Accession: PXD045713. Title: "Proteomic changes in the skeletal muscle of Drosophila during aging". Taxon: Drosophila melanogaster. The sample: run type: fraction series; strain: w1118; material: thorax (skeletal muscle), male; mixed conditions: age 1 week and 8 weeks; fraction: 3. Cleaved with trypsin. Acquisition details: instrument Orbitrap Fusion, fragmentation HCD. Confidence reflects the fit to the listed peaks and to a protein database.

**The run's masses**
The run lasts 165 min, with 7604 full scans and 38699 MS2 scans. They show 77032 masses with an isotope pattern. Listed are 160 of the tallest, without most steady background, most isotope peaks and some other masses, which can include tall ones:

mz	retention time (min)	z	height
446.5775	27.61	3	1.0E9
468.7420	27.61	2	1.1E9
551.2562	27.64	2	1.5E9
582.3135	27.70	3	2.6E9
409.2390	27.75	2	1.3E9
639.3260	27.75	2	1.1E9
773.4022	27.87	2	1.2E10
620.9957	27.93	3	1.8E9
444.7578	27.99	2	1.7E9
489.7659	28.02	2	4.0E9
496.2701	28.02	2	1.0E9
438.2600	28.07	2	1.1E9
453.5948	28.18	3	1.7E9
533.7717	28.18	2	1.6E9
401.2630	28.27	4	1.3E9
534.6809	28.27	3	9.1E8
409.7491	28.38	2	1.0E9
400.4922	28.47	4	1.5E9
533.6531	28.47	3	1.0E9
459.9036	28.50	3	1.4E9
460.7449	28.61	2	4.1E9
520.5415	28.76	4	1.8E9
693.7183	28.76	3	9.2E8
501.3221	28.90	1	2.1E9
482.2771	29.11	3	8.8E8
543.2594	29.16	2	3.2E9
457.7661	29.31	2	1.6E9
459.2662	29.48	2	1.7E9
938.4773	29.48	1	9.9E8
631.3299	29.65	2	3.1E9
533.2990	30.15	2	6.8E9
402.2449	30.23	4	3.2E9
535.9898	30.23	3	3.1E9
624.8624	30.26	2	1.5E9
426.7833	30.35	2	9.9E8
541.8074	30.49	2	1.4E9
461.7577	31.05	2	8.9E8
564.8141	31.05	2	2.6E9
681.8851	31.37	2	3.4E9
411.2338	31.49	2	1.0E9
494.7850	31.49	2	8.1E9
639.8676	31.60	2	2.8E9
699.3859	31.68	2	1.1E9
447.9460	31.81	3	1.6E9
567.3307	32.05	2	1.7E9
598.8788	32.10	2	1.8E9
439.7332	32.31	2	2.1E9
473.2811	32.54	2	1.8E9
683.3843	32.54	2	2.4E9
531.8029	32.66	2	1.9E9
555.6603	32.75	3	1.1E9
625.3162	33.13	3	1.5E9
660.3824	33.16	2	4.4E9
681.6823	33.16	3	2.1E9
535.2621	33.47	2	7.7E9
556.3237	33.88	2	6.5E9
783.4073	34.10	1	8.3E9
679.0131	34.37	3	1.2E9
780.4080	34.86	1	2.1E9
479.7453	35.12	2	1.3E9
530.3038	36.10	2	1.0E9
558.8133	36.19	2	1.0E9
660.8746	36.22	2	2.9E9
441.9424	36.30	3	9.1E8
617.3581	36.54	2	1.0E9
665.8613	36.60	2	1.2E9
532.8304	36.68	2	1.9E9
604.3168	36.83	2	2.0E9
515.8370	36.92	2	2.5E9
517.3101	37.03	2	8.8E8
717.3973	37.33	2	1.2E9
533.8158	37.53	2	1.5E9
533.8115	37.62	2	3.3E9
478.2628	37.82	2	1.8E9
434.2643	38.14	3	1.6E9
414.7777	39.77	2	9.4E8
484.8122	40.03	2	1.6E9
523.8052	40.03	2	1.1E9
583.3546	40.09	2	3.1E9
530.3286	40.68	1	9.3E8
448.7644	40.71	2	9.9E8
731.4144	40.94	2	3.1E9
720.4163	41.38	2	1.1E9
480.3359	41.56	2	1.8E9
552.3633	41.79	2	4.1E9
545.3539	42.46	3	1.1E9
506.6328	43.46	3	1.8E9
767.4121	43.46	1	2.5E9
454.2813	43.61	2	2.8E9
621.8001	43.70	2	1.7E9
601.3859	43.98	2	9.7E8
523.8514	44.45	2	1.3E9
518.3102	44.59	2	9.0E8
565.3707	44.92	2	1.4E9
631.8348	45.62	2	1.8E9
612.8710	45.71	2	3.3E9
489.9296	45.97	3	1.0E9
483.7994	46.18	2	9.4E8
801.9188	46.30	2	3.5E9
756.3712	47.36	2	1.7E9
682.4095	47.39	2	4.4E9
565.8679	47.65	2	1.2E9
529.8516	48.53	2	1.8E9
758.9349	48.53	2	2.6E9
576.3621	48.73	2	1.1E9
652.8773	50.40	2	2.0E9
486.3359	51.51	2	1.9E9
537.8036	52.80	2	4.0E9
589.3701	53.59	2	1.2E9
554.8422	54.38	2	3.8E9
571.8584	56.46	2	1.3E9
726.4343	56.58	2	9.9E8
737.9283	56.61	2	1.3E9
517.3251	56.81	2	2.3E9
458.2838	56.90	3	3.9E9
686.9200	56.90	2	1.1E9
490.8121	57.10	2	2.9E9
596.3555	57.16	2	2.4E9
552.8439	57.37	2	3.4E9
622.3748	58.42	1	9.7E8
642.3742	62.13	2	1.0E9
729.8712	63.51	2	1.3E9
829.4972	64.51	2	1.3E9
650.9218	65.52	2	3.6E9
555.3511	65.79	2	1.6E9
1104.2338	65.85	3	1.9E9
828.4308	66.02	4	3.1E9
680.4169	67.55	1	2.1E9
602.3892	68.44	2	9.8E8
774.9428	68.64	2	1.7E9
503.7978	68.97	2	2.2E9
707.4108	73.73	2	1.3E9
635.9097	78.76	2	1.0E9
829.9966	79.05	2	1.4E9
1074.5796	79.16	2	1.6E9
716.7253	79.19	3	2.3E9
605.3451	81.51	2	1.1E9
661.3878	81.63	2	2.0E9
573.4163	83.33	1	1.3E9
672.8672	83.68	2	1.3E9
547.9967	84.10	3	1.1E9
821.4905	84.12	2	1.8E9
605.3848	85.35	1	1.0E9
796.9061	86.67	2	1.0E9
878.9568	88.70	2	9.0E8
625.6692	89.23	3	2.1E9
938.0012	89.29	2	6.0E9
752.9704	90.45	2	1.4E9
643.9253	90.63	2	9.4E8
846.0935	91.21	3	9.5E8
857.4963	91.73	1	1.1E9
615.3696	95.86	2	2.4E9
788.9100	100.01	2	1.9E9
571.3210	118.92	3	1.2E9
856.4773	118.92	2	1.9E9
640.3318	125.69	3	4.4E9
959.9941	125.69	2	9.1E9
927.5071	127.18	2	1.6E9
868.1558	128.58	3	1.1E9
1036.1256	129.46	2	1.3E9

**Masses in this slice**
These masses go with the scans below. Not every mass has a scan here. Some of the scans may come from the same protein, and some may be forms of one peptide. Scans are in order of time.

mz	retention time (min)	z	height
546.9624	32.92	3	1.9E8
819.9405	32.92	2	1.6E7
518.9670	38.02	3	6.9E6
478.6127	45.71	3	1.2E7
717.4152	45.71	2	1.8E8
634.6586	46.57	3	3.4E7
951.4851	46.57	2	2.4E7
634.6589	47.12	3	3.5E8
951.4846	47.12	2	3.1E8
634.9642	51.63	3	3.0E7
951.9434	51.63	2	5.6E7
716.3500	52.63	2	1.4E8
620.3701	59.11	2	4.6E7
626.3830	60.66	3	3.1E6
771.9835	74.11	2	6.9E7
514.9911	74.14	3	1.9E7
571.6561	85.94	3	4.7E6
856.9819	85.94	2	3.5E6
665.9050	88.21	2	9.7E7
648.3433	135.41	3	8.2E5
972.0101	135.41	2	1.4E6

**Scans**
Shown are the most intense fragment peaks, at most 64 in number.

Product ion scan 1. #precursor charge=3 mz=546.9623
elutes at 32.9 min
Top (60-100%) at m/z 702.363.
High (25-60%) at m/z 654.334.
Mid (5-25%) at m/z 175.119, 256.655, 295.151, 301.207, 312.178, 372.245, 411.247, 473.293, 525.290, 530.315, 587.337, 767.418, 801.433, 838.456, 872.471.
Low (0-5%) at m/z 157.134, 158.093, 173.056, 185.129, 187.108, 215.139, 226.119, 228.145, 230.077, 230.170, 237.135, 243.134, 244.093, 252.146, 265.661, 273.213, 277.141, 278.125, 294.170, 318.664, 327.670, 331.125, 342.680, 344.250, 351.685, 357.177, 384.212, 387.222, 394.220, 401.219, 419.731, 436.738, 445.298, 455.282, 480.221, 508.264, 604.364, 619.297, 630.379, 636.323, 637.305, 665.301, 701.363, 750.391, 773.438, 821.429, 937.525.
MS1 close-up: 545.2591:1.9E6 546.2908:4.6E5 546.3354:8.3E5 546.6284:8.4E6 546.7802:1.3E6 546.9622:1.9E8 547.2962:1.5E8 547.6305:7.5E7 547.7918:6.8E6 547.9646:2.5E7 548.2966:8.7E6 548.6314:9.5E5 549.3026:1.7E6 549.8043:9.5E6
Likeliest peptide: (+229.16)-AATGGDVALENVHR [99%]
Protein: Anamorsin homolog (CIAPIN1, Q9V3Y2)
Peak identities: 175.119 -> y1; 312.178 -> y2; 411.247 -> y3; 525.290 -> y4; 654.334 -> y5; 327.670 -> y5++; 767.418 -> y6; 384.212 -> y6++; 838.456 -> y7; 419.731 -> y7++; 937.525 -> y8; 301.207 -> b1; 372.245 -> b2; 473.293 -> b3; 530.315 -> b4; 587.337 -> b5; 702.363 -> b6; 801.433 -> b7; 872.471 -> b8; 158.093 -> y1-NH3; 294.170 -> y2-H2O; 295.151 -> y2-NH3; 394.220 -> y3-NH3; 508.264 -> y4-NH3; 636.323 -> y5-H2O; 637.305 -> y5-NH3; 318.664 -> y5-H2O++; 750.391 -> y6-NH3; 821.429 -> y7-NH3; 455.282 -> b3-H2O; 273.213 -> a1; 344.250 -> a2; 445.298 -> a3; 773.438 -> a7; 157.134 -> int. AL-CO; 173.056 -> int. GD; 185.129 -> int. AL; 215.139 -> int. LE-CO; 230.077 -> int. GGD; 237.135 -> int. VH; 243.134 -> int. LE; 244.093 -> int. EN; 331.125 -> int. TGGD; 357.177 -> int. LEN; 480.221 -> int. ENVH; 230.170 -> whole tag

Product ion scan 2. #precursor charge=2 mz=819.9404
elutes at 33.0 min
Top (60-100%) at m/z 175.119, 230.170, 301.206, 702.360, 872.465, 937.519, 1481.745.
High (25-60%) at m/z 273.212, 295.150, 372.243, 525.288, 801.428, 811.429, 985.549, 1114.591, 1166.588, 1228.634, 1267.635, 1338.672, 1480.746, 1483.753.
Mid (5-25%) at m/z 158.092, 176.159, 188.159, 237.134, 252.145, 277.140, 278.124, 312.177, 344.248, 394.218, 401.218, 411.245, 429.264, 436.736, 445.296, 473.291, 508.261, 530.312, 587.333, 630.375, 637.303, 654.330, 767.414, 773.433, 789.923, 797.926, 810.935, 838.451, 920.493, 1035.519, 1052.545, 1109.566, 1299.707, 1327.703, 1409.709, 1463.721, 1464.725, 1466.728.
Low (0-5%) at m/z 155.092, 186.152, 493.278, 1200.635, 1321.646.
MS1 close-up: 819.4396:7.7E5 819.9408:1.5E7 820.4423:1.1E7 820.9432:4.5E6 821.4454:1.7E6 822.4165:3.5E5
The same neutral mass as scan 1, in a different charge state and at about the same time. Shared peaks include that scan's y1, y2, y3, y4, y5, y6, y7 and y8.
Likeliest peptide: (+229.16)-AATGGDVALENVHR [99%]
Protein: Anamorsin homolog (CIAPIN1, Q9V3Y2)
Peak identities: 175.119 -> y1; 312.177 -> y2; 411.245 -> y3; 525.288 -> y4; 654.330 -> y5; 767.414 -> y6; 838.451 -> y7; 937.519 -> y8; 1052.545 -> y9; 1109.566 -> y10; 1166.588 -> y11; 1267.635 -> y12; 1338.672 -> y13; 301.206 -> b1; 372.243 -> b2; 473.291 -> b3; 530.312 -> b4; 587.333 -> b5; 702.360 -> b6; 801.428 -> b7; 872.465 -> b8; 985.549 -> b9; 1114.591 -> b10; 1228.634 -> b11; 1327.703 -> b12; 158.092 -> y1-NH3; 295.150 -> y2-NH3; 394.218 -> y3-NH3; 508.261 -> y4-NH3; 637.303 -> y5-NH3; 920.493 -> y8-NH3; 1035.519 -> y9-NH3; 1321.646 -> y13-NH3; 273.212 -> a1; 344.248 -> a2; 445.296 -> a3; 773.433 -> a7; 1200.635 -> a11; 1299.707 -> a12; 810.935 -> p-H2O++; 811.429 -> p-NH3++; 237.134 -> int. VH; 230.170 -> whole tag

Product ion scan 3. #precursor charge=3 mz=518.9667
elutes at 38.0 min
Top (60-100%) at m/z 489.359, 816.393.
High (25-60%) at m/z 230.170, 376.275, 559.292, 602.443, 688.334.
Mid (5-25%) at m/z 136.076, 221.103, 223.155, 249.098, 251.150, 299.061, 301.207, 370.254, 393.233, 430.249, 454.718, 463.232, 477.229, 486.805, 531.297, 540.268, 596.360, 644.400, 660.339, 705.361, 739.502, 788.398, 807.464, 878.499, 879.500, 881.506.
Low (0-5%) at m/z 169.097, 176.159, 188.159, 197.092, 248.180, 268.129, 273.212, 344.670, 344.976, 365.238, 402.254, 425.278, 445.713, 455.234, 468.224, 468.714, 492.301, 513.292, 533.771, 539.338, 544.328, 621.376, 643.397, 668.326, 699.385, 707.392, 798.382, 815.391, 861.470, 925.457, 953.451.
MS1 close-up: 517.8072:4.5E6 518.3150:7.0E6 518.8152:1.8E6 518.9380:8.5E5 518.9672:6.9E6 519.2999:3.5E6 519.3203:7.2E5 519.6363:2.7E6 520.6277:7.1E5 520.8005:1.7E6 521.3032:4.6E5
Likeliest peptide: (+229.16)-AEEEQHLLK(+229.16) [99%]
Protein: LD28489p (CG17338, Q8MT77)
Peak identities: 376.275 -> y1; 489.359 -> y2; 602.443 -> y3; 739.502 -> y4; 370.254 -> y4++; 301.207 -> b1; 430.249 -> b2; 559.292 -> b3; 688.334 -> b4; 816.393 -> b5; 953.451 -> b6; 477.229 -> b6++; 533.771 -> b7++; 798.382 -> b5-H2O; 468.224 -> b6-H2O++; 468.714 -> b6-NH3++; 273.212 -> a1; 402.254 -> a2; 531.297 -> a3; 660.339 -> a4; 788.398 -> a5; 925.457 -> a6; 513.292 -> p-NH3+++; 223.155 -> int. HL-CO; 251.150 -> int. HL; 230.170 -> whole tag

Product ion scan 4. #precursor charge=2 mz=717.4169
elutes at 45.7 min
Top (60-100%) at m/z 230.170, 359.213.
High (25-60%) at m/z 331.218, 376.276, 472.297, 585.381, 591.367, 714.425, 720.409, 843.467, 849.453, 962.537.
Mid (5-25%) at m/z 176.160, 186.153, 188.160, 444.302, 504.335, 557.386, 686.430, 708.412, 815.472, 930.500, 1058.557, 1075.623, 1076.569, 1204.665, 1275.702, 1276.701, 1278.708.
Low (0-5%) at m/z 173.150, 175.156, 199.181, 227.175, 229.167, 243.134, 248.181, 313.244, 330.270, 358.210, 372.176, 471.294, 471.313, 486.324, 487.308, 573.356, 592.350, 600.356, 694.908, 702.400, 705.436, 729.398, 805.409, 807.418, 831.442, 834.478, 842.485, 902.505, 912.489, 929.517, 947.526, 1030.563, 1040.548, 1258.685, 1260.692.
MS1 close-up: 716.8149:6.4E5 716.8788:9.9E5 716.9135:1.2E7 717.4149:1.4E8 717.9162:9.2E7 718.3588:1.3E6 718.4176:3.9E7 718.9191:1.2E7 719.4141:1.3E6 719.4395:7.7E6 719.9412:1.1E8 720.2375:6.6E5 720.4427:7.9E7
Likeliest peptide: (+229.16)-EILEESQK(+229.16) [99%]
Protein: GH21490p (Dmel\CG6484, Q7K3P6)
Peak identities: 376.276 -> y1; 504.335 -> y2; 591.367 -> y3; 720.409 -> y4; 849.453 -> y5; 962.537 -> y6; 1075.623 -> y7; 359.213 -> b1; 472.297 -> b2; 585.381 -> b3; 714.425 -> b4; 843.467 -> b5; 930.500 -> b6; 1058.557 -> b7; 486.324 -> y2-H2O; 487.308 -> y2-NH3; 573.356 -> y3-H2O; 702.400 -> y4-H2O; 831.442 -> y5-H2O; 912.489 -> b6-H2O; 1040.548 -> b7-H2O; 331.218 -> a1; 444.302 -> a2; 557.386 -> a3; 686.430 -> a4; 815.472 -> a5; 902.505 -> a6; 1030.563 -> a7; 708.412 -> p-H2O++; 199.181 -> int. IL-CO; 227.175 -> int. IL; 243.134 -> int. LE; 372.176 -> int. LEE; 230.170 -> whole tag

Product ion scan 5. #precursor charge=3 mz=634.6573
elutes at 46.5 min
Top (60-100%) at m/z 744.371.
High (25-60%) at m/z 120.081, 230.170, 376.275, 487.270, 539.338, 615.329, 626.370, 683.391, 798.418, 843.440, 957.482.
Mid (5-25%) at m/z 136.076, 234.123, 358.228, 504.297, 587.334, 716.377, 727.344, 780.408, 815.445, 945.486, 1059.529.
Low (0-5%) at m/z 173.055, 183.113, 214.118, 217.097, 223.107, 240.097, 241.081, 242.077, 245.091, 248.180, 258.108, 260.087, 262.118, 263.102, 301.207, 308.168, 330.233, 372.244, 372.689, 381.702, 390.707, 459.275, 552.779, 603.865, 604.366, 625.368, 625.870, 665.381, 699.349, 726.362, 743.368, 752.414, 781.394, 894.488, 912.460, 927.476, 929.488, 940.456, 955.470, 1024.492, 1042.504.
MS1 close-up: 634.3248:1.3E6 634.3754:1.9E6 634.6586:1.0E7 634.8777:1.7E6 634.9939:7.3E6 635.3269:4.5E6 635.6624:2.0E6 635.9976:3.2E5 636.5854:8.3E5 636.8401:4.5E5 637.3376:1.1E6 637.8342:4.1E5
Likeliest peptide: (+229.16)-QEQEVNFDGSYK(+229.16) [99%]
Protein: Cuticular protein 49Aa (Cpr49Aa, A8DRW0)
Peak identities: 376.275 -> y1; 539.338 -> y2; 626.370 -> y3; 683.391 -> y4; 798.418 -> y5; 945.486 -> y6; 1059.529 -> y7; 358.228 -> b1; 487.270 -> b2; 615.329 -> b3; 744.371 -> b4; 843.440 -> b5; 957.482 -> b6; 665.381 -> y4-H2O; 780.408 -> y5-H2O; 781.394 -> y5-NH3; 390.707 -> y5-H2O++; 927.476 -> y6-H2O; 1042.504 -> y7-NH3; 699.349 -> y10-H2O++; 726.362 -> b4-H2O; 727.344 -> b4-NH3; 940.456 -> b6-NH3; 330.233 -> a1; 459.275 -> a2; 587.334 -> a3; 716.377 -> a4; 815.445 -> a5; 929.488 -> a6; 173.055 -> int. DG; 214.118 -> int. VN; 234.123 -> int. NF-CO; 240.097 -> int. EQ-H2O; 242.077 -> int. DGS-H2O; 258.108 -> int. EQ; 260.087 -> int. DGS; 262.118 -> int. NF; 263.102 -> int. FD; 120.081 -> imm. F; 136.076 -> imm. Y; 230.170 -> whole tag

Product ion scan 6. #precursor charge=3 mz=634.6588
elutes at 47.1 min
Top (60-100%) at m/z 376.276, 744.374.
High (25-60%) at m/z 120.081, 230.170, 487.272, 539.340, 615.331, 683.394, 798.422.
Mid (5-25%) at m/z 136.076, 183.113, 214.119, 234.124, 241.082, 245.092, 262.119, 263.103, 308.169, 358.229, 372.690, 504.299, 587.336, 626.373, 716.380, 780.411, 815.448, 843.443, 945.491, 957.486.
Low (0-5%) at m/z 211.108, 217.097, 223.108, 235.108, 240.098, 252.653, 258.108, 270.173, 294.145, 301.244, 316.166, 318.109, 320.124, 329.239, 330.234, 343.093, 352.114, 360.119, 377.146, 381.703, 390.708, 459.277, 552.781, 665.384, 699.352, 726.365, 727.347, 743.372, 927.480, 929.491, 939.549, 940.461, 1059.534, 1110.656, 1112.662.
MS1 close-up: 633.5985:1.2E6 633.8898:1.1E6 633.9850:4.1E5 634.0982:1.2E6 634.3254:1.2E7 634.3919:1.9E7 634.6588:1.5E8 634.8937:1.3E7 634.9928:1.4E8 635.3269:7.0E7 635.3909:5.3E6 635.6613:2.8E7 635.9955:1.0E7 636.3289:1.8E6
The same precursor as scan 5. The peaks in common include scan 5's b6, y1, y2, y3, y4, y5, y6 and y7.
Likeliest peptide: (+229.16)-QEQEVNFDGSYK(+229.16) [99%]
Protein: Cuticular protein 49Aa (Cpr49Aa, A8DRW0)
Peak identities: 376.276 -> y1; 539.340 -> y2; 270.173 -> y2++; 626.373 -> y3; 683.394 -> y4; 798.422 -> y5; 945.491 -> y6; 1059.534 -> y7; 358.229 -> b1; 487.272 -> b2; 615.331 -> b3; 744.374 -> b4; 843.443 -> b5; 957.486 -> b6; 665.384 -> y4-H2O; 780.411 -> y5-H2O; 390.708 -> y5-H2O++; 927.480 -> y6-H2O; 699.352 -> y10-H2O++; 726.365 -> b4-H2O; 727.347 -> b4-NH3; 940.461 -> b6-NH3; 330.234 -> a1; 459.277 -> a2; 587.336 -> a3; 716.380 -> a4; 815.448 -> a5; 929.491 -> a6; 214.119 -> int. VN; 234.124 -> int. NF-CO; 235.108 -> int. FD-CO; 240.098 -> int. EQ-H2O; 258.108 -> int. EQ; 262.119 -> int. NF; 263.103 -> int. FD; 320.124 -> int. FDG; 377.146 -> int. NFD; 120.081 -> imm. F; 136.076 -> imm. Y; 230.170 -> whole tag

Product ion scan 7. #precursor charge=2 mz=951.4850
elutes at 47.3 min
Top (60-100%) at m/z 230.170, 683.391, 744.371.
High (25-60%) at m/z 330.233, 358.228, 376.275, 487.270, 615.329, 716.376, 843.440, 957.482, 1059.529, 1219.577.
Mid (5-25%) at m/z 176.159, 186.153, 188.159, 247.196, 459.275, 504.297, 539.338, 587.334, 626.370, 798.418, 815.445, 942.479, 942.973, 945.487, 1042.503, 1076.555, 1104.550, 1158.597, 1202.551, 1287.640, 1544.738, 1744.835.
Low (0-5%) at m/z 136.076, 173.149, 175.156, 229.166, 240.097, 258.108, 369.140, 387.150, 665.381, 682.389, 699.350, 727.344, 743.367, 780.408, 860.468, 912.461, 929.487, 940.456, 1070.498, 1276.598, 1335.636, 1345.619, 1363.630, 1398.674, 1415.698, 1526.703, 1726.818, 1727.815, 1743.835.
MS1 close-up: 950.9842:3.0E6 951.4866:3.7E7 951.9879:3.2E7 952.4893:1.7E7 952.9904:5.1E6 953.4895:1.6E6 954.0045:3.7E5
Same neutral mass as scan 6, in a different charge state and at about the same time. Recurring here: scan 6's b6, y1, y2, y3, y4, y5, y6 and y7.
Likeliest peptide: (+229.16)-QEQEVNFDGSYK(+229.16) [99%]
Protein: Cuticular protein 49Aa (Cpr49Aa, A8DRW0)
Peak identities: 376.275 -> y1; 539.338 -> y2; 626.370 -> y3; 683.391 -> y4; 798.418 -> y5; 945.487 -> y6; 1059.529 -> y7; 1158.597 -> y8; 1287.640 -> y9; 1415.698 -> y10; 1544.738 -> y11; 358.228 -> b1; 487.270 -> b2; 615.329 -> b3; 744.371 -> b4; 843.440 -> b5; 957.482 -> b6; 1104.550 -> b7; 1219.577 -> b8; 1276.598 -> b9; 1363.630 -> b10; 1526.703 -> b11; 665.381 -> y4-H2O; 780.408 -> y5-H2O; 1042.503 -> y7-NH3; 1398.674 -> y10-NH3; 699.350 -> y10-H2O++; 727.344 -> b4-NH3; 940.456 -> b6-NH3; 1202.551 -> b8-NH3; 1345.619 -> b10-H2O; 330.233 -> a1; 459.275 -> a2; 587.334 -> a3; 716.376 -> a4; 815.445 -> a5; 929.487 -> a6; 1076.555 -> a7; 1335.636 -> a10; 942.479 -> p-H2O++; 942.973 -> p-NH3++; 240.097 -> int. EQ-H2O; 258.108 -> int. EQ; 369.140 -> int. EQE-H2O; 387.150 -> int. EQE; 136.076 -> imm. Y; 230.170 -> whole tag

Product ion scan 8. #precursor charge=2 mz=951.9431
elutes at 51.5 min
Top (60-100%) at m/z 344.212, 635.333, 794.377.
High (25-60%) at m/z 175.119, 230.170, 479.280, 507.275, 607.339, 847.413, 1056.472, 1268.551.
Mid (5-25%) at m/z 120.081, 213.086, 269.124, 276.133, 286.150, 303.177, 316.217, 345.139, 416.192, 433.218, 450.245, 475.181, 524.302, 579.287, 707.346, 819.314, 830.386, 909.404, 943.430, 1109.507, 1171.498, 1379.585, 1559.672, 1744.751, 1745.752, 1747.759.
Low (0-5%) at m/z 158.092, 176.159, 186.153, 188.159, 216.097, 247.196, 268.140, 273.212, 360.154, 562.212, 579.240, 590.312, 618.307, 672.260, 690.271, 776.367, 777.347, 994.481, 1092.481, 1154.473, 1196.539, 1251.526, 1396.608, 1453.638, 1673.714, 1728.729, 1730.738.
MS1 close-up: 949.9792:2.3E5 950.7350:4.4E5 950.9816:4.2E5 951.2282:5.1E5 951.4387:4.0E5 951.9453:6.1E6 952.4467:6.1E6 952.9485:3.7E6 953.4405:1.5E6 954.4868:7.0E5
Likeliest peptide: (+229.16)-NYQPDFDSQEFQR [99%]
Protein: Uncharacterized protein, isoform G (CG6239, M9NE59)
Peak identities: 175.119 -> y1; 303.177 -> y2; 450.245 -> y3; 579.287 -> y4; 707.346 -> y5; 794.377 -> y6; 909.404 -> y7; 1056.472 -> y8; 1171.498 -> y9; 1268.551 -> y10; 1396.608 -> y11; 1559.672 -> y12; 344.212 -> b1; 507.275 -> b2; 635.333 -> b3; 847.413 -> b5; 994.481 -> b6; 1109.507 -> b7; 1196.539 -> b8; 1453.638 -> b10; 158.092 -> y1-NH3; 286.150 -> y2-NH3; 433.218 -> y3-NH3; 776.367 -> y6-H2O; 777.347 -> y6-NH3; 1154.473 -> y9-NH3; 1251.526 -> y10-NH3; 1379.585 -> y11-NH3; 618.307 -> b3-NH3; 830.386 -> b5-NH3; 1092.481 -> b7-NH3; 316.217 -> a1; 479.280 -> a2; 607.339 -> a3; 943.430 -> p-NH3++; 213.086 -> int. PD; 216.097 -> int. SQ; 276.133 -> int. FQ; 345.139 -> int. SQE; 360.154 -> int. PDF; 475.181 -> int. PDFD; 562.212 -> int. PDFDS; 690.271 -> int. PDFDSQ; 120.081 -> imm. F; 230.170 -> whole tag

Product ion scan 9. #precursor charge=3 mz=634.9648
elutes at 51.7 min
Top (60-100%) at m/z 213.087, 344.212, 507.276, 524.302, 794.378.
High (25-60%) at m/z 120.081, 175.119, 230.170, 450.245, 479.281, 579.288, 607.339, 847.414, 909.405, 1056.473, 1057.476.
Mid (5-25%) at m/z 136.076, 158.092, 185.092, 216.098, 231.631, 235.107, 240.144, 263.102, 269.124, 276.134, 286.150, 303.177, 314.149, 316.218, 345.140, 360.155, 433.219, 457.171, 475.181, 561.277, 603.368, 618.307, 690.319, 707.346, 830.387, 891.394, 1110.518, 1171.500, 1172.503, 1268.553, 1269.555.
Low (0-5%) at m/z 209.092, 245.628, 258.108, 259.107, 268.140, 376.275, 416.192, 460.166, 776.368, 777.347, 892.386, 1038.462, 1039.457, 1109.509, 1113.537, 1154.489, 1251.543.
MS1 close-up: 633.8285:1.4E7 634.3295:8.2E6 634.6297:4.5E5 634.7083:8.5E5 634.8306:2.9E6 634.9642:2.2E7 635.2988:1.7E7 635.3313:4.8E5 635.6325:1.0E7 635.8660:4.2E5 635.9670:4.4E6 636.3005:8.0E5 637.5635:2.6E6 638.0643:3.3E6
The same neutral mass as scan 8, in a different charge state and at about the same time. Recurring here: scan 8's y3, y4, y5, y6, y7, y8, y9 and y10.
Likeliest peptide: (+229.16)-NYQPDFDSQEFQR [99%]
Protein: Uncharacterized protein, isoform G (CG6239, M9NE59)
Peak identities: 175.119 -> y1; 303.177 -> y2; 450.245 -> y3; 579.288 -> y4; 707.346 -> y5; 794.378 -> y6; 909.405 -> y7; 1056.473 -> y8; 1171.500 -> y9; 1268.553 -> y10; 344.212 -> b1; 507.276 -> b2; 847.414 -> b5; 1109.509 -> b7; 158.092 -> y1-NH3; 286.150 -> y2-NH3; 433.219 -> y3-NH3; 561.277 -> y4-H2O; 690.319 -> y5-NH3; 776.368 -> y6-H2O; 777.347 -> y6-NH3; 891.394 -> y7-H2O; 892.386 -> y7-NH3; 1038.462 -> y8-H2O; 618.307 -> b3-NH3; 830.387 -> b5-NH3; 316.218 -> a1; 479.281 -> a2; 607.339 -> a3; 185.092 -> int. PD-CO; 213.087 -> int. PD; 216.098 -> int. SQ; 235.107 -> int. DF-CO; 258.108 -> int. QE; 263.102 -> int. DF; 276.134 -> int. FQ; 345.140 -> int. SQE; 360.155 -> int. PDF; 460.166 -> int. DSQE; 475.181 -> int. PDFD; 120.081 -> imm. F; 136.076 -> imm. Y; 230.170 -> whole tag; 1039.457 -> y8-H2O iso1; 1057.476 -> y8 iso1; 1110.518 -> b7 iso1; 1172.503 -> y9 iso1; 1269.555 -> y10 iso1

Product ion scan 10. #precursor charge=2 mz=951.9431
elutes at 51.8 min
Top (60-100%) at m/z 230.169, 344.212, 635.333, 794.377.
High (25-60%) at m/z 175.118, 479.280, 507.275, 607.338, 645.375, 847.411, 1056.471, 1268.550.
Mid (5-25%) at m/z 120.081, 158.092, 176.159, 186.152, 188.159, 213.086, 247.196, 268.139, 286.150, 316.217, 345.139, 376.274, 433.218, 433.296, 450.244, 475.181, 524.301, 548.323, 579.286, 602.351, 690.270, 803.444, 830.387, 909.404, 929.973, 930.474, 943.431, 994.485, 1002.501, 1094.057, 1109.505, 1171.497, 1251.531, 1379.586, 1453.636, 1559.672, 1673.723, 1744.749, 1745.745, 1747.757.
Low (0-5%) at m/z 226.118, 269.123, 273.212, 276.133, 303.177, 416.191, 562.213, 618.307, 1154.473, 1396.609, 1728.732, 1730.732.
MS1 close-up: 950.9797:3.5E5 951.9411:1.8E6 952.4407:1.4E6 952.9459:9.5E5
The same precursor as scan 8 and at about the same time. Shared peaks include scan 8's y4, y6, y7, y8, y9, y10, y11 and y12.
Likeliest peptide: (+229.16)-NYQPDFDSQEFQR [99%]
Protein: Uncharacterized protein, isoform G (CG6239, M9NE59)
Peak identities: 175.118 -> y1; 303.177 -> y2; 450.244 -> y3; 579.286 -> y4; 794.377 -> y6; 909.404 -> y7; 1056.471 -> y8; 1171.497 -> y9; 1268.550 -> y10; 1396.609 -> y11; 1559.672 -> y12; 344.212 -> b1; 507.275 -> b2; 635.333 -> b3; 847.411 -> b5; 994.485 -> b6; 1109.505 -> b7; 1453.636 -> b10; 158.092 -> y1-NH3; 286.150 -> y2-NH3; 433.218 -> y3-NH3; 1154.473 -> y9-NH3; 1251.531 -> y10-NH3; 1379.586 -> y11-NH3; 618.307 -> b3-NH3; 830.387 -> b5-NH3; 316.217 -> a1; 479.280 -> a2; 607.338 -> a3; 943.431 -> p-NH3++; 213.086 -> int. PD; 226.118 -> int. QP; 276.133 -> int. FQ; 345.139 -> int. SQE; 475.181 -> int. PDFD; 562.213 -> int. PDFDS; 690.270 -> int. PDFDSQ; 120.081 -> imm. F; 230.169 -> whole tag

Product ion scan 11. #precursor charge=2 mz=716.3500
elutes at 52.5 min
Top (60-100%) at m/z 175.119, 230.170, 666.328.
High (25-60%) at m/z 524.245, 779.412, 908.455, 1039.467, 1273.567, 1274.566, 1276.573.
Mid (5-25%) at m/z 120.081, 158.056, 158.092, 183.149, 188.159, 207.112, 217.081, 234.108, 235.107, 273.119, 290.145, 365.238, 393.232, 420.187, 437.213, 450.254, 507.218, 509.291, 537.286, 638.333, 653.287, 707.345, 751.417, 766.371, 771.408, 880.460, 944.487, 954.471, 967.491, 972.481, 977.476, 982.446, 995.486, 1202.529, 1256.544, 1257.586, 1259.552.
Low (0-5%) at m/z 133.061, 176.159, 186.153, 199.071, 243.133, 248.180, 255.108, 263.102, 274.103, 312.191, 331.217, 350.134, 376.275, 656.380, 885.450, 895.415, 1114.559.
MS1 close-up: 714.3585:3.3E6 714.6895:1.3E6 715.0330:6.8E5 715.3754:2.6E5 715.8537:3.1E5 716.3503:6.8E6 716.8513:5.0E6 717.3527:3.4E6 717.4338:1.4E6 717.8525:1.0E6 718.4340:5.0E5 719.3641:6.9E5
Likeliest peptide: (+229.16)-YGSELESFDR [99%]
Protein: Uncharacterized protein, isoform G (CG6239, M9NE59)
Peak identities: 175.119 -> y1; 290.145 -> y2; 437.213 -> y3; 524.245 -> y4; 653.287 -> y5; 766.371 -> y6; 895.415 -> y7; 982.446 -> y8; 1039.467 -> y9; 393.232 -> b1; 450.254 -> b2; 537.286 -> b3; 666.328 -> b4; 779.412 -> b5; 908.455 -> b6; 995.486 -> b7; 1257.586 -> b9; 158.092 -> y1-NH3; 273.119 -> y2-NH3; 420.187 -> y3-NH3; 507.218 -> y4-NH3; 977.476 -> b7-H2O; 365.238 -> a1; 509.291 -> a3; 638.333 -> a4; 751.417 -> a5; 880.460 -> a6; 967.491 -> a7; 707.345 -> p-H2O++; 199.071 -> int. SE-H2O; 207.112 -> int. SF-CO; 217.081 -> int. SE; 235.107 -> int. SF; 243.133 -> int. EL; 263.102 -> int. FD; 274.103 -> int. GSE; 350.134 -> int. SFD; 120.081 -> imm. F; 230.170 -> whole tag

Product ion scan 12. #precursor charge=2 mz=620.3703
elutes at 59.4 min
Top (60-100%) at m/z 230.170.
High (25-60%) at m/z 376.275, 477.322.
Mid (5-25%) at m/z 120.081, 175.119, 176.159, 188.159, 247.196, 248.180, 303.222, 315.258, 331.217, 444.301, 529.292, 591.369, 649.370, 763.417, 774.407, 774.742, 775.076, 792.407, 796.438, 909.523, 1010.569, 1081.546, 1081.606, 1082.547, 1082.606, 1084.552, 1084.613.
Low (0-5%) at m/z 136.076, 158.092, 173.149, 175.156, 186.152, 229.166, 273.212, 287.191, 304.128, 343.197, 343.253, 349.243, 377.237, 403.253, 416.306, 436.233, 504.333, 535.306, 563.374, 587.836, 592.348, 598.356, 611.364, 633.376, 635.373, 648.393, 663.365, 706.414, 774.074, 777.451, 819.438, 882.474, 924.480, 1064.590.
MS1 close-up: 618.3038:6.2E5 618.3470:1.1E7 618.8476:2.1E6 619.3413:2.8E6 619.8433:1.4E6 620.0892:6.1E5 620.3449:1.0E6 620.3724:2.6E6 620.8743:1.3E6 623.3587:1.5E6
Likeliest peptide: (+229.16)-TLFGDTK(+229.16) [99%]
Protein: RE14391p (Sec63, Q9VS57)
Peak identities: 376.275 -> y1; 477.322 -> y2; 592.348 -> y3; 649.370 -> y4; 796.438 -> y5; 909.523 -> y6; 331.217 -> b1; 444.301 -> b2; 591.369 -> b3; 648.393 -> b4; 763.417 -> b5; 303.222 -> a1; 416.306 -> a2; 563.374 -> a3; 611.364 -> p-H2O++; 120.081 -> imm. F; 230.170 -> whole tag

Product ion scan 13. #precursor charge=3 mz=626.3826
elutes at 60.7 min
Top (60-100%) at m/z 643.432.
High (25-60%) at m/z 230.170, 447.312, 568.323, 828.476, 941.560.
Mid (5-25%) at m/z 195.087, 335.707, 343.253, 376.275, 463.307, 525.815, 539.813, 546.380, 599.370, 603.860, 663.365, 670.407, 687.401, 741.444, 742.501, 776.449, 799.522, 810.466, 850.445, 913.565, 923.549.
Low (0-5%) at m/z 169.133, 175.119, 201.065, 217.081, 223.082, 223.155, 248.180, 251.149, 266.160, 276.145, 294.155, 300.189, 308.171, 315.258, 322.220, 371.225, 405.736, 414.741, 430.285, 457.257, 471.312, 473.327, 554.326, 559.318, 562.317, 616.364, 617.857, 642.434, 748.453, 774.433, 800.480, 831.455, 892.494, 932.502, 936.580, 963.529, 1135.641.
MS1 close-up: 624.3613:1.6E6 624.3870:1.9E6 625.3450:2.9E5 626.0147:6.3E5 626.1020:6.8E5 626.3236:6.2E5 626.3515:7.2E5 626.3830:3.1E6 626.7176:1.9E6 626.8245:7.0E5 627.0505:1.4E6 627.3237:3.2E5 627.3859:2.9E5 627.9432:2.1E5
Likeliest peptide: (+229.16)-IQQAASLHGVPVAK(+229.16) [99%]
Protein: Methionine--tRNA ligase, mitochondrial (MetRS-m, Q9VFL5)
Peak identities: 376.275 -> y1; 447.312 -> y2; 546.380 -> y3; 643.432 -> y4; 322.220 -> y4++; 742.501 -> y5; 799.522 -> y6; 936.580 -> y7; 343.253 -> b1; 471.312 -> b2; 599.370 -> b3; 670.407 -> b4; 741.444 -> b5; 828.476 -> b6; 941.560 -> b7; 539.813 -> b8++; 1135.641 -> b9; 568.323 -> b9++; 617.857 -> b10++; 430.285 -> y2-NH3; 810.466 -> b6-H2O; 923.549 -> b7-H2O; 559.318 -> b9-H2O++; 315.258 -> a1; 800.480 -> a6; 913.565 -> a7; 195.087 -> int. HG; 223.155 -> int. LH-CO; 251.149 -> int. LH; 294.155 -> int. HGV; 308.171 -> int. LHG; 230.170 -> whole tag

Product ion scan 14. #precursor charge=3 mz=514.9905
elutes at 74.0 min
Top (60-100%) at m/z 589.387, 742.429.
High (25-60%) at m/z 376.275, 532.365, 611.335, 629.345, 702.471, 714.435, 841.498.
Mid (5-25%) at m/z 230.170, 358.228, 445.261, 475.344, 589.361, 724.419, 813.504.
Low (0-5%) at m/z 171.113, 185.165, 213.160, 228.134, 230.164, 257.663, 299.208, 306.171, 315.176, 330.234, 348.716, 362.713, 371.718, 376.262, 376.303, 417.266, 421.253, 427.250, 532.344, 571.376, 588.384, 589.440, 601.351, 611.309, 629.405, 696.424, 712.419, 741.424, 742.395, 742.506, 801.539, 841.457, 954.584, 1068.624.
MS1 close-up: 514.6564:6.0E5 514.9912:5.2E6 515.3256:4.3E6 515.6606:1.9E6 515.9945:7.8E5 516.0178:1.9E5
Likeliest peptide: (+229.16)-QSPSLVLGGVK(+229.16) [99%]
Protein: Protein kinase shaggy (sgg, P18431)
Peak identities: 376.275 -> y1; 475.344 -> y2; 532.365 -> y3; 589.387 -> y4; 702.471 -> y5; 801.539 -> y6; 358.228 -> b1; 445.261 -> b2; 629.345 -> b4; 742.429 -> b5; 841.498 -> b6; 954.584 -> b7; 1068.624 -> b9; 571.376 -> y4-H2O; 427.250 -> b2-H2O; 611.335 -> b4-H2O; 724.419 -> b5-H2O; 330.234 -> a1; 417.266 -> a2; 601.351 -> a4; 714.435 -> a5; 813.504 -> a6; 171.113 -> int. LG; 185.165 -> int. LV-CO; 213.160 -> int. LV; 228.134 -> int. LGG; 230.170 -> whole tag

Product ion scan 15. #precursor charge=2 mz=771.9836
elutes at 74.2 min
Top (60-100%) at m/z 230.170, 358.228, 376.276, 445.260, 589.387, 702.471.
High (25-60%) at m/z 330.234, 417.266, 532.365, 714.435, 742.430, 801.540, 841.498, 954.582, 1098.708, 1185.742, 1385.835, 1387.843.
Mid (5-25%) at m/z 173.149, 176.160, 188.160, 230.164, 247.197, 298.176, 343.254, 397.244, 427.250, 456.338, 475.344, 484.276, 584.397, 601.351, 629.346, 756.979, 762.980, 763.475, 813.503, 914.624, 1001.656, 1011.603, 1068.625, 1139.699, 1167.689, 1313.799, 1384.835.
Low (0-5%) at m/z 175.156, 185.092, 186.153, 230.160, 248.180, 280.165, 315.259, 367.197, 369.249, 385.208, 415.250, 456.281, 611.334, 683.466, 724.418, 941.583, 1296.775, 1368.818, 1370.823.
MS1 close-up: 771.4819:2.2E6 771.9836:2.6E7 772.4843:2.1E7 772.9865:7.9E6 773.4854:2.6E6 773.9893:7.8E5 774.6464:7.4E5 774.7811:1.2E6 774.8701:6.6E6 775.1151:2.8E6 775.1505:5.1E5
Same neutral mass as scan 14, at another charge and at about the same time. Recurring here: scan 14's b7, b9, y1, y2, y3, y4, y5 and y6.
Likeliest peptide: (+229.16)-QSPSLVLGGVK(+229.16) [99%]
Protein: Protein kinase shaggy (sgg, P18431)
Peak identities: 376.276 -> y1; 475.344 -> y2; 532.365 -> y3; 589.387 -> y4; 702.471 -> y5; 801.540 -> y6; 914.624 -> y7; 1001.656 -> y8; 1098.708 -> y9; 1185.742 -> y10; 358.228 -> b1; 445.260 -> b2; 629.346 -> b4; 742.430 -> b5; 841.498 -> b6; 954.582 -> b7; 1011.603 -> b8; 1068.625 -> b9; 1167.689 -> b10; 427.250 -> b2-H2O; 611.334 -> b4-H2O; 724.418 -> b5-H2O; 330.234 -> a1; 417.266 -> a2; 601.351 -> a4; 714.435 -> a5; 813.503 -> a6; 1139.699 -> a10; 762.980 -> p-H2O++; 763.475 -> p-NH3++; 185.092 -> int. SP; 280.165 -> int. PSL-H2O; 298.176 -> int. PSL; 385.208 -> int. SPSL; 397.244 -> int. PSLV; 230.170 -> whole tag

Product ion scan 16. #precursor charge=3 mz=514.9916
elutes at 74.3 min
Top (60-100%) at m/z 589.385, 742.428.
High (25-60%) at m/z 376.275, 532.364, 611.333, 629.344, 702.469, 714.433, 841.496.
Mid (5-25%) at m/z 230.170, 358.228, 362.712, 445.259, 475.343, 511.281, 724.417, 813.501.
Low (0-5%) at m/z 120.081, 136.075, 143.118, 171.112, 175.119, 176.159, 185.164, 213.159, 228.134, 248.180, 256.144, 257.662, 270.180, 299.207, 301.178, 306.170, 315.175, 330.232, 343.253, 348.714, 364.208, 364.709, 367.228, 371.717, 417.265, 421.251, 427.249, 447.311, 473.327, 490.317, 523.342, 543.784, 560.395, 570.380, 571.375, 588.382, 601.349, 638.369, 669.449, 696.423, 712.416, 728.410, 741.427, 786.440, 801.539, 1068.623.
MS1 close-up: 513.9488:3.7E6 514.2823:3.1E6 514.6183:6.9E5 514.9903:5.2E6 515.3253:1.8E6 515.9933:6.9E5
The same neutral mass as scan 15, at another charge and at about the same time. Shared peaks include scan 15's b6, b9, y1, y2, y3, y4, y5 and y6.
Likeliest peptide: (+229.16)-QSPSLVLGGVK(+229.16) [99%]
Protein: Protein kinase shaggy (sgg, P18431)
Peak identities: 376.275 -> y1; 475.343 -> y2; 532.364 -> y3; 589.385 -> y4; 702.469 -> y5; 801.539 -> y6; 358.228 -> b1; 445.259 -> b2; 629.344 -> b4; 742.428 -> b5; 841.496 -> b6; 1068.623 -> b9; 571.375 -> y4-H2O; 427.249 -> b2-H2O; 611.333 -> b4-H2O; 724.417 -> b5-H2O; 330.232 -> a1; 417.265 -> a2; 601.349 -> a4; 714.433 -> a5; 813.501 -> a6; 143.118 -> int. LG-CO; 171.112 -> int. LG; 185.164 -> int. LV-CO; 213.159 -> int. LV; 228.134 -> int. LGG; 270.180 -> int. VLG; 230.170 -> whole tag

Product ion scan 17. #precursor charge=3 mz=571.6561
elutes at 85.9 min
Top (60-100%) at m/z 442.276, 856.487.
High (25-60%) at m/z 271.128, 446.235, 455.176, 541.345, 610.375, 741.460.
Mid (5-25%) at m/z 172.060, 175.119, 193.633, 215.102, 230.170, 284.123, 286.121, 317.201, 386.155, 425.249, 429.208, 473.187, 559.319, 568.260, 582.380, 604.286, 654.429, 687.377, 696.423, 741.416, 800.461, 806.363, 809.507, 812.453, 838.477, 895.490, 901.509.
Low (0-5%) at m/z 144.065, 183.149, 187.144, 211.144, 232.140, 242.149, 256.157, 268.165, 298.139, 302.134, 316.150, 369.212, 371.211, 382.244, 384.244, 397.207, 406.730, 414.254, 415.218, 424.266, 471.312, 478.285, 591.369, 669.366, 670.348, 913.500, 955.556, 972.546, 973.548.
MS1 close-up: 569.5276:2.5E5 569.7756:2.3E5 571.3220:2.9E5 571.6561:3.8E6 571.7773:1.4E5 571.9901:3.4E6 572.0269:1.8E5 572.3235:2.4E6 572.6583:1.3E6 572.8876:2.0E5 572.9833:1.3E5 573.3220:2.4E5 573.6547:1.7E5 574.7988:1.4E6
Likeliest peptide: (+229.16)-SPPVMATLQLPSSR [99%]
Protein: Uncharacterized protein, isoform G (CG6239, M9NE59)
Peak identities: 175.119 -> y1; 446.235 -> y4; 559.319 -> y5; 687.377 -> y6; 800.461 -> y7; 901.509 -> y8; 972.546 -> y9; 317.201 -> b1; 414.254 -> b2; 610.375 -> b4; 741.416 -> b5; 812.453 -> b6; 913.500 -> b7; 429.208 -> y4-NH3; 669.366 -> y6-H2O; 670.348 -> y6-NH3; 895.490 -> b7-H2O; 582.380 -> a4; 230.170 -> whole tag; 973.548 -> y9 iso1

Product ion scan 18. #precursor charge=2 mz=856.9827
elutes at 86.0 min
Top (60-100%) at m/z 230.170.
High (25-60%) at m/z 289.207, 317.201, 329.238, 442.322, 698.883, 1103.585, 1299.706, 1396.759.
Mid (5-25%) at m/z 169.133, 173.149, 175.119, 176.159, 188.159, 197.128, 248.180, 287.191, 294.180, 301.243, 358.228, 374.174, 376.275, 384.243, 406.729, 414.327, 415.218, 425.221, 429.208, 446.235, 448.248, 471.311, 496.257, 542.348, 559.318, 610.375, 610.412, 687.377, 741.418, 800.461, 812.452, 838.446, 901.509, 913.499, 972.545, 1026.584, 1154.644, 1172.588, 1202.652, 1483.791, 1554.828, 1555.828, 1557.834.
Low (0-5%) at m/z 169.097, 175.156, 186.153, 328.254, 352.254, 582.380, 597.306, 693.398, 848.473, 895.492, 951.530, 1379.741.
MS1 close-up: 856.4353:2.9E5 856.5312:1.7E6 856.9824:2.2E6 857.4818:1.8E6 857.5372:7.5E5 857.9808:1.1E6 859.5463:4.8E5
Same neutral mass as scan 17, at another charge and at about the same time. The peaks in common include that scan's b7, y1, y4, y5, y6, y7, y8 and y9.
Likeliest peptide: (+229.16)-SPPVMATLQLPSSR [99%]
Protein: Uncharacterized protein, isoform G (CG6239, M9NE59)
Peak identities: 175.119 -> y1; 446.235 -> y4; 559.318 -> y5; 687.377 -> y6; 800.461 -> y7; 901.509 -> y8; 972.545 -> y9; 1103.585 -> y10; 1202.652 -> y11; 1299.706 -> y12; 1396.759 -> y13; 698.883 -> y13++; 317.201 -> b1; 610.375 -> b4; 741.418 -> b5; 812.452 -> b6; 913.499 -> b7; 1026.584 -> b8; 1154.644 -> b9; 429.208 -> y4-NH3; 1379.741 -> y13-NH3; 895.492 -> b7-H2O; 289.207 -> a1; 582.380 -> a4; 848.473 -> p-NH3++; 169.133 -> int. PV-CO; 197.128 -> int. PV; 294.180 -> int. PPV; 425.221 -> int. PPVM; 496.257 -> int. PPVMA; 597.306 -> int. PPVMAT; 230.170 -> whole tag

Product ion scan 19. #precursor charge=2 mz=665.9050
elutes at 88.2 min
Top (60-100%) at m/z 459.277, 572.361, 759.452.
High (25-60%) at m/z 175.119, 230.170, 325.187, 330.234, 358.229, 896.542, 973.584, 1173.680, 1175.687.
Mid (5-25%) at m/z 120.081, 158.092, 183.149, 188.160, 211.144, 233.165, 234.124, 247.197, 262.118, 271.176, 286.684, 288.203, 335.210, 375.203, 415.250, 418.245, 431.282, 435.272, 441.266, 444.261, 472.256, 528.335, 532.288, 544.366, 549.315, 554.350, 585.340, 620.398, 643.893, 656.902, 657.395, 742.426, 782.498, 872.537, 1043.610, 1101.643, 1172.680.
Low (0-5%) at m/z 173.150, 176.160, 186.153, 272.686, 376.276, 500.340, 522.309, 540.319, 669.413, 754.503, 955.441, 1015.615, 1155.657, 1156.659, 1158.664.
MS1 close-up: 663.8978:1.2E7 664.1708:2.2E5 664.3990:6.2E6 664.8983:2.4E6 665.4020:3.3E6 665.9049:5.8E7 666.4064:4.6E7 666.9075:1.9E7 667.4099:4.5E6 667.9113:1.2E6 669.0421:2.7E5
Likeliest peptide: (+229.16)-QTIPINFIR [99%]
Protein: Protein kinase shaggy (sgg, P18431)
Peak identities: 175.119 -> y1; 288.203 -> y2; 435.272 -> y3; 549.315 -> y4; 759.452 -> y6; 872.537 -> y7; 973.584 -> y8; 358.229 -> b1; 459.277 -> b2; 572.361 -> b3; 669.413 -> b4; 782.498 -> b5; 896.542 -> b6; 1043.610 -> b7; 158.092 -> y1-NH3; 271.176 -> y2-NH3; 418.245 -> y3-NH3; 532.288 -> y4-NH3; 742.426 -> y6-NH3; 441.266 -> b2-H2O; 554.350 -> b3-H2O; 330.234 -> a1; 431.282 -> a2; 544.366 -> a3; 754.503 -> a5; 1015.615 -> a7; 656.902 -> p-H2O++; 657.395 -> p-NH3++; 183.149 -> int. IP-CO; 211.144 -> int. IP; 234.124 -> int. NF-CO; 262.118 -> int. NF; 325.187 -> int. PIN; 375.203 -> int. INF; 472.256 -> int. PINF; 585.340 -> int. PINFI; 120.081 -> imm. F; 230.170 -> whole tag

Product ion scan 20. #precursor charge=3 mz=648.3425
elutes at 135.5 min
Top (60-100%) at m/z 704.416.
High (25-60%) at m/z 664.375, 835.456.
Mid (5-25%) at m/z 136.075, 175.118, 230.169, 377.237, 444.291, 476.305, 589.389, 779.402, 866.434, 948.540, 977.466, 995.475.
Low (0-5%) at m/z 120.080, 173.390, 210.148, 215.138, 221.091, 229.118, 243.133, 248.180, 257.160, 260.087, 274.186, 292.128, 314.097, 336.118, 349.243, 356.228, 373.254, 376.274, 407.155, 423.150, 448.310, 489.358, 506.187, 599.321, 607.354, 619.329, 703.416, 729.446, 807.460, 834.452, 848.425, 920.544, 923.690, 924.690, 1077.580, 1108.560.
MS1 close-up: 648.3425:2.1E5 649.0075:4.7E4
Likeliest peptide: (+229.16)-FVIDMLESDGYAVVR [99%]
Protein: Uncharacterized protein, isoform G (CG6239, M9NE59)
Peak identities: 175.118 -> y1; 274.186 -> y2; 373.254 -> y3; 444.291 -> y4; 607.354 -> y5; 664.375 -> y6; 779.402 -> y7; 866.434 -> y8; 995.475 -> y9; 1108.560 -> y10; 377.237 -> b1; 476.305 -> b2; 589.389 -> b3; 704.416 -> b4; 835.456 -> b5; 948.540 -> b6; 1077.580 -> b7; 257.160 -> y2-NH3; 356.228 -> y3-NH3; 848.425 -> y8-H2O; 977.466 -> y9-H2O; 349.243 -> a1; 448.310 -> a2; 807.460 -> a5; 920.544 -> a6; 215.138 -> int. LE-CO; 221.091 -> int. GY; 229.118 -> int. ID; 243.133 -> int. LE; 260.087 -> int. SDG; 292.128 -> int. GYA; 336.118 -> int. DGY; 407.155 -> int. DGYA; 423.150 -> int. SDGY; 120.080 -> imm. F; 136.075 -> imm. Y; 230.169 -> whole tag

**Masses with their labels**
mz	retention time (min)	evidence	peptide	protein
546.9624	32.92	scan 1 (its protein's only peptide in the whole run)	(+229.16)-AATGGDVALENVHR	CIAPIN1 (rests on one peptide)
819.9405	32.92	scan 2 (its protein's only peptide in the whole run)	(+229.16)-AATGGDVALENVHR	CIAPIN1 (rests on one peptide)
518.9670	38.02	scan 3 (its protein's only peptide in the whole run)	(+229.16)-AEEEQHLLK(+229.16)	LD28489p (Q8MT77) (rests on one peptide)
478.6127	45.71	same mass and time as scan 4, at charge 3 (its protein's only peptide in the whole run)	(+229.16)-EILEESQK(+229.16)	GH21490p (Q7K3P6) (rests on one peptide)
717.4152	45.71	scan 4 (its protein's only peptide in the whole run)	(+229.16)-EILEESQK(+229.16)	GH21490p (Q7K3P6) (rests on one peptide)
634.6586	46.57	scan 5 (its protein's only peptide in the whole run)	(+229.16)-QEQEVNFDGSYK(+229.16)	Cpr49Aa (rests on one peptide)
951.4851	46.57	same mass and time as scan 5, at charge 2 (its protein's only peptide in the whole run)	(+229.16)-QEQEVNFDGSYK(+229.16)	Cpr49Aa (rests on one peptide)
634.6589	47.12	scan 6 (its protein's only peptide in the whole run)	(+229.16)-QEQEVNFDGSYK(+229.16)	Cpr49Aa (rests on one peptide)
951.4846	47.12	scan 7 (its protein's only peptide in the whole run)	(+229.16)-QEQEVNFDGSYK(+229.16)	Cpr49Aa (rests on one peptide)
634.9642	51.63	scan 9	(+229.16)-NYQPDFDSQEFQR	Uncharacterized protein, isoform G (M9NE59)
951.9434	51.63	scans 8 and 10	(+229.16)-NYQPDFDSQEFQR	Uncharacterized protein, isoform G (M9NE59)
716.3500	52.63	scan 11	(+229.16)-YGSELESFDR	Uncharacterized protein, isoform G (M9NE59)
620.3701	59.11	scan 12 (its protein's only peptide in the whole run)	(+229.16)-TLFGDTK(+229.16)	Sec63 (rests on one peptide)
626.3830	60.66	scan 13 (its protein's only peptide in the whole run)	(+229.16)-IQQAASLHGVPVAK(+229.16)	MetRS-m (rests on one peptide)
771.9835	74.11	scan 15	(+229.16)-QSPSLVLGGVK(+229.16)	sgg
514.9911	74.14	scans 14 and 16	(+229.16)-QSPSLVLGGVK(+229.16)	sgg
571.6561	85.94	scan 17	(+229.16)-SPPVMATLQLPSSR	Uncharacterized protein, isoform G (M9NE59)
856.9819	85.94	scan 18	(+229.16)-SPPVMATLQLPSSR	Uncharacterized protein, isoform G (M9NE59)
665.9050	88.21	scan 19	(+229.16)-QTIPINFIR	sgg
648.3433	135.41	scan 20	(+229.16)-FVIDMLESDGYAVVR	Uncharacterized protein, isoform G (M9NE59)
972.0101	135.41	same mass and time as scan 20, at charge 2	(+229.16)-FVIDMLESDGYAVVR	Uncharacterized protein, isoform G (M9NE59)

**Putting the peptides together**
- Scans 8, 9, 10, 11, 17, 18 and 20: 4 peptides of Uncharacterized protein, isoform G (CG6239, M9NE59). These scans cover residues 426-439, 1102-1111, 1308-1320 and 1534-1548 of its 2455 residues.
- Scans 14, 15, 16 and 19: 2 peptides of Protein kinase shaggy (sgg, P18431). These scans cover residues 16-26 and 149-157 of its 514 residues.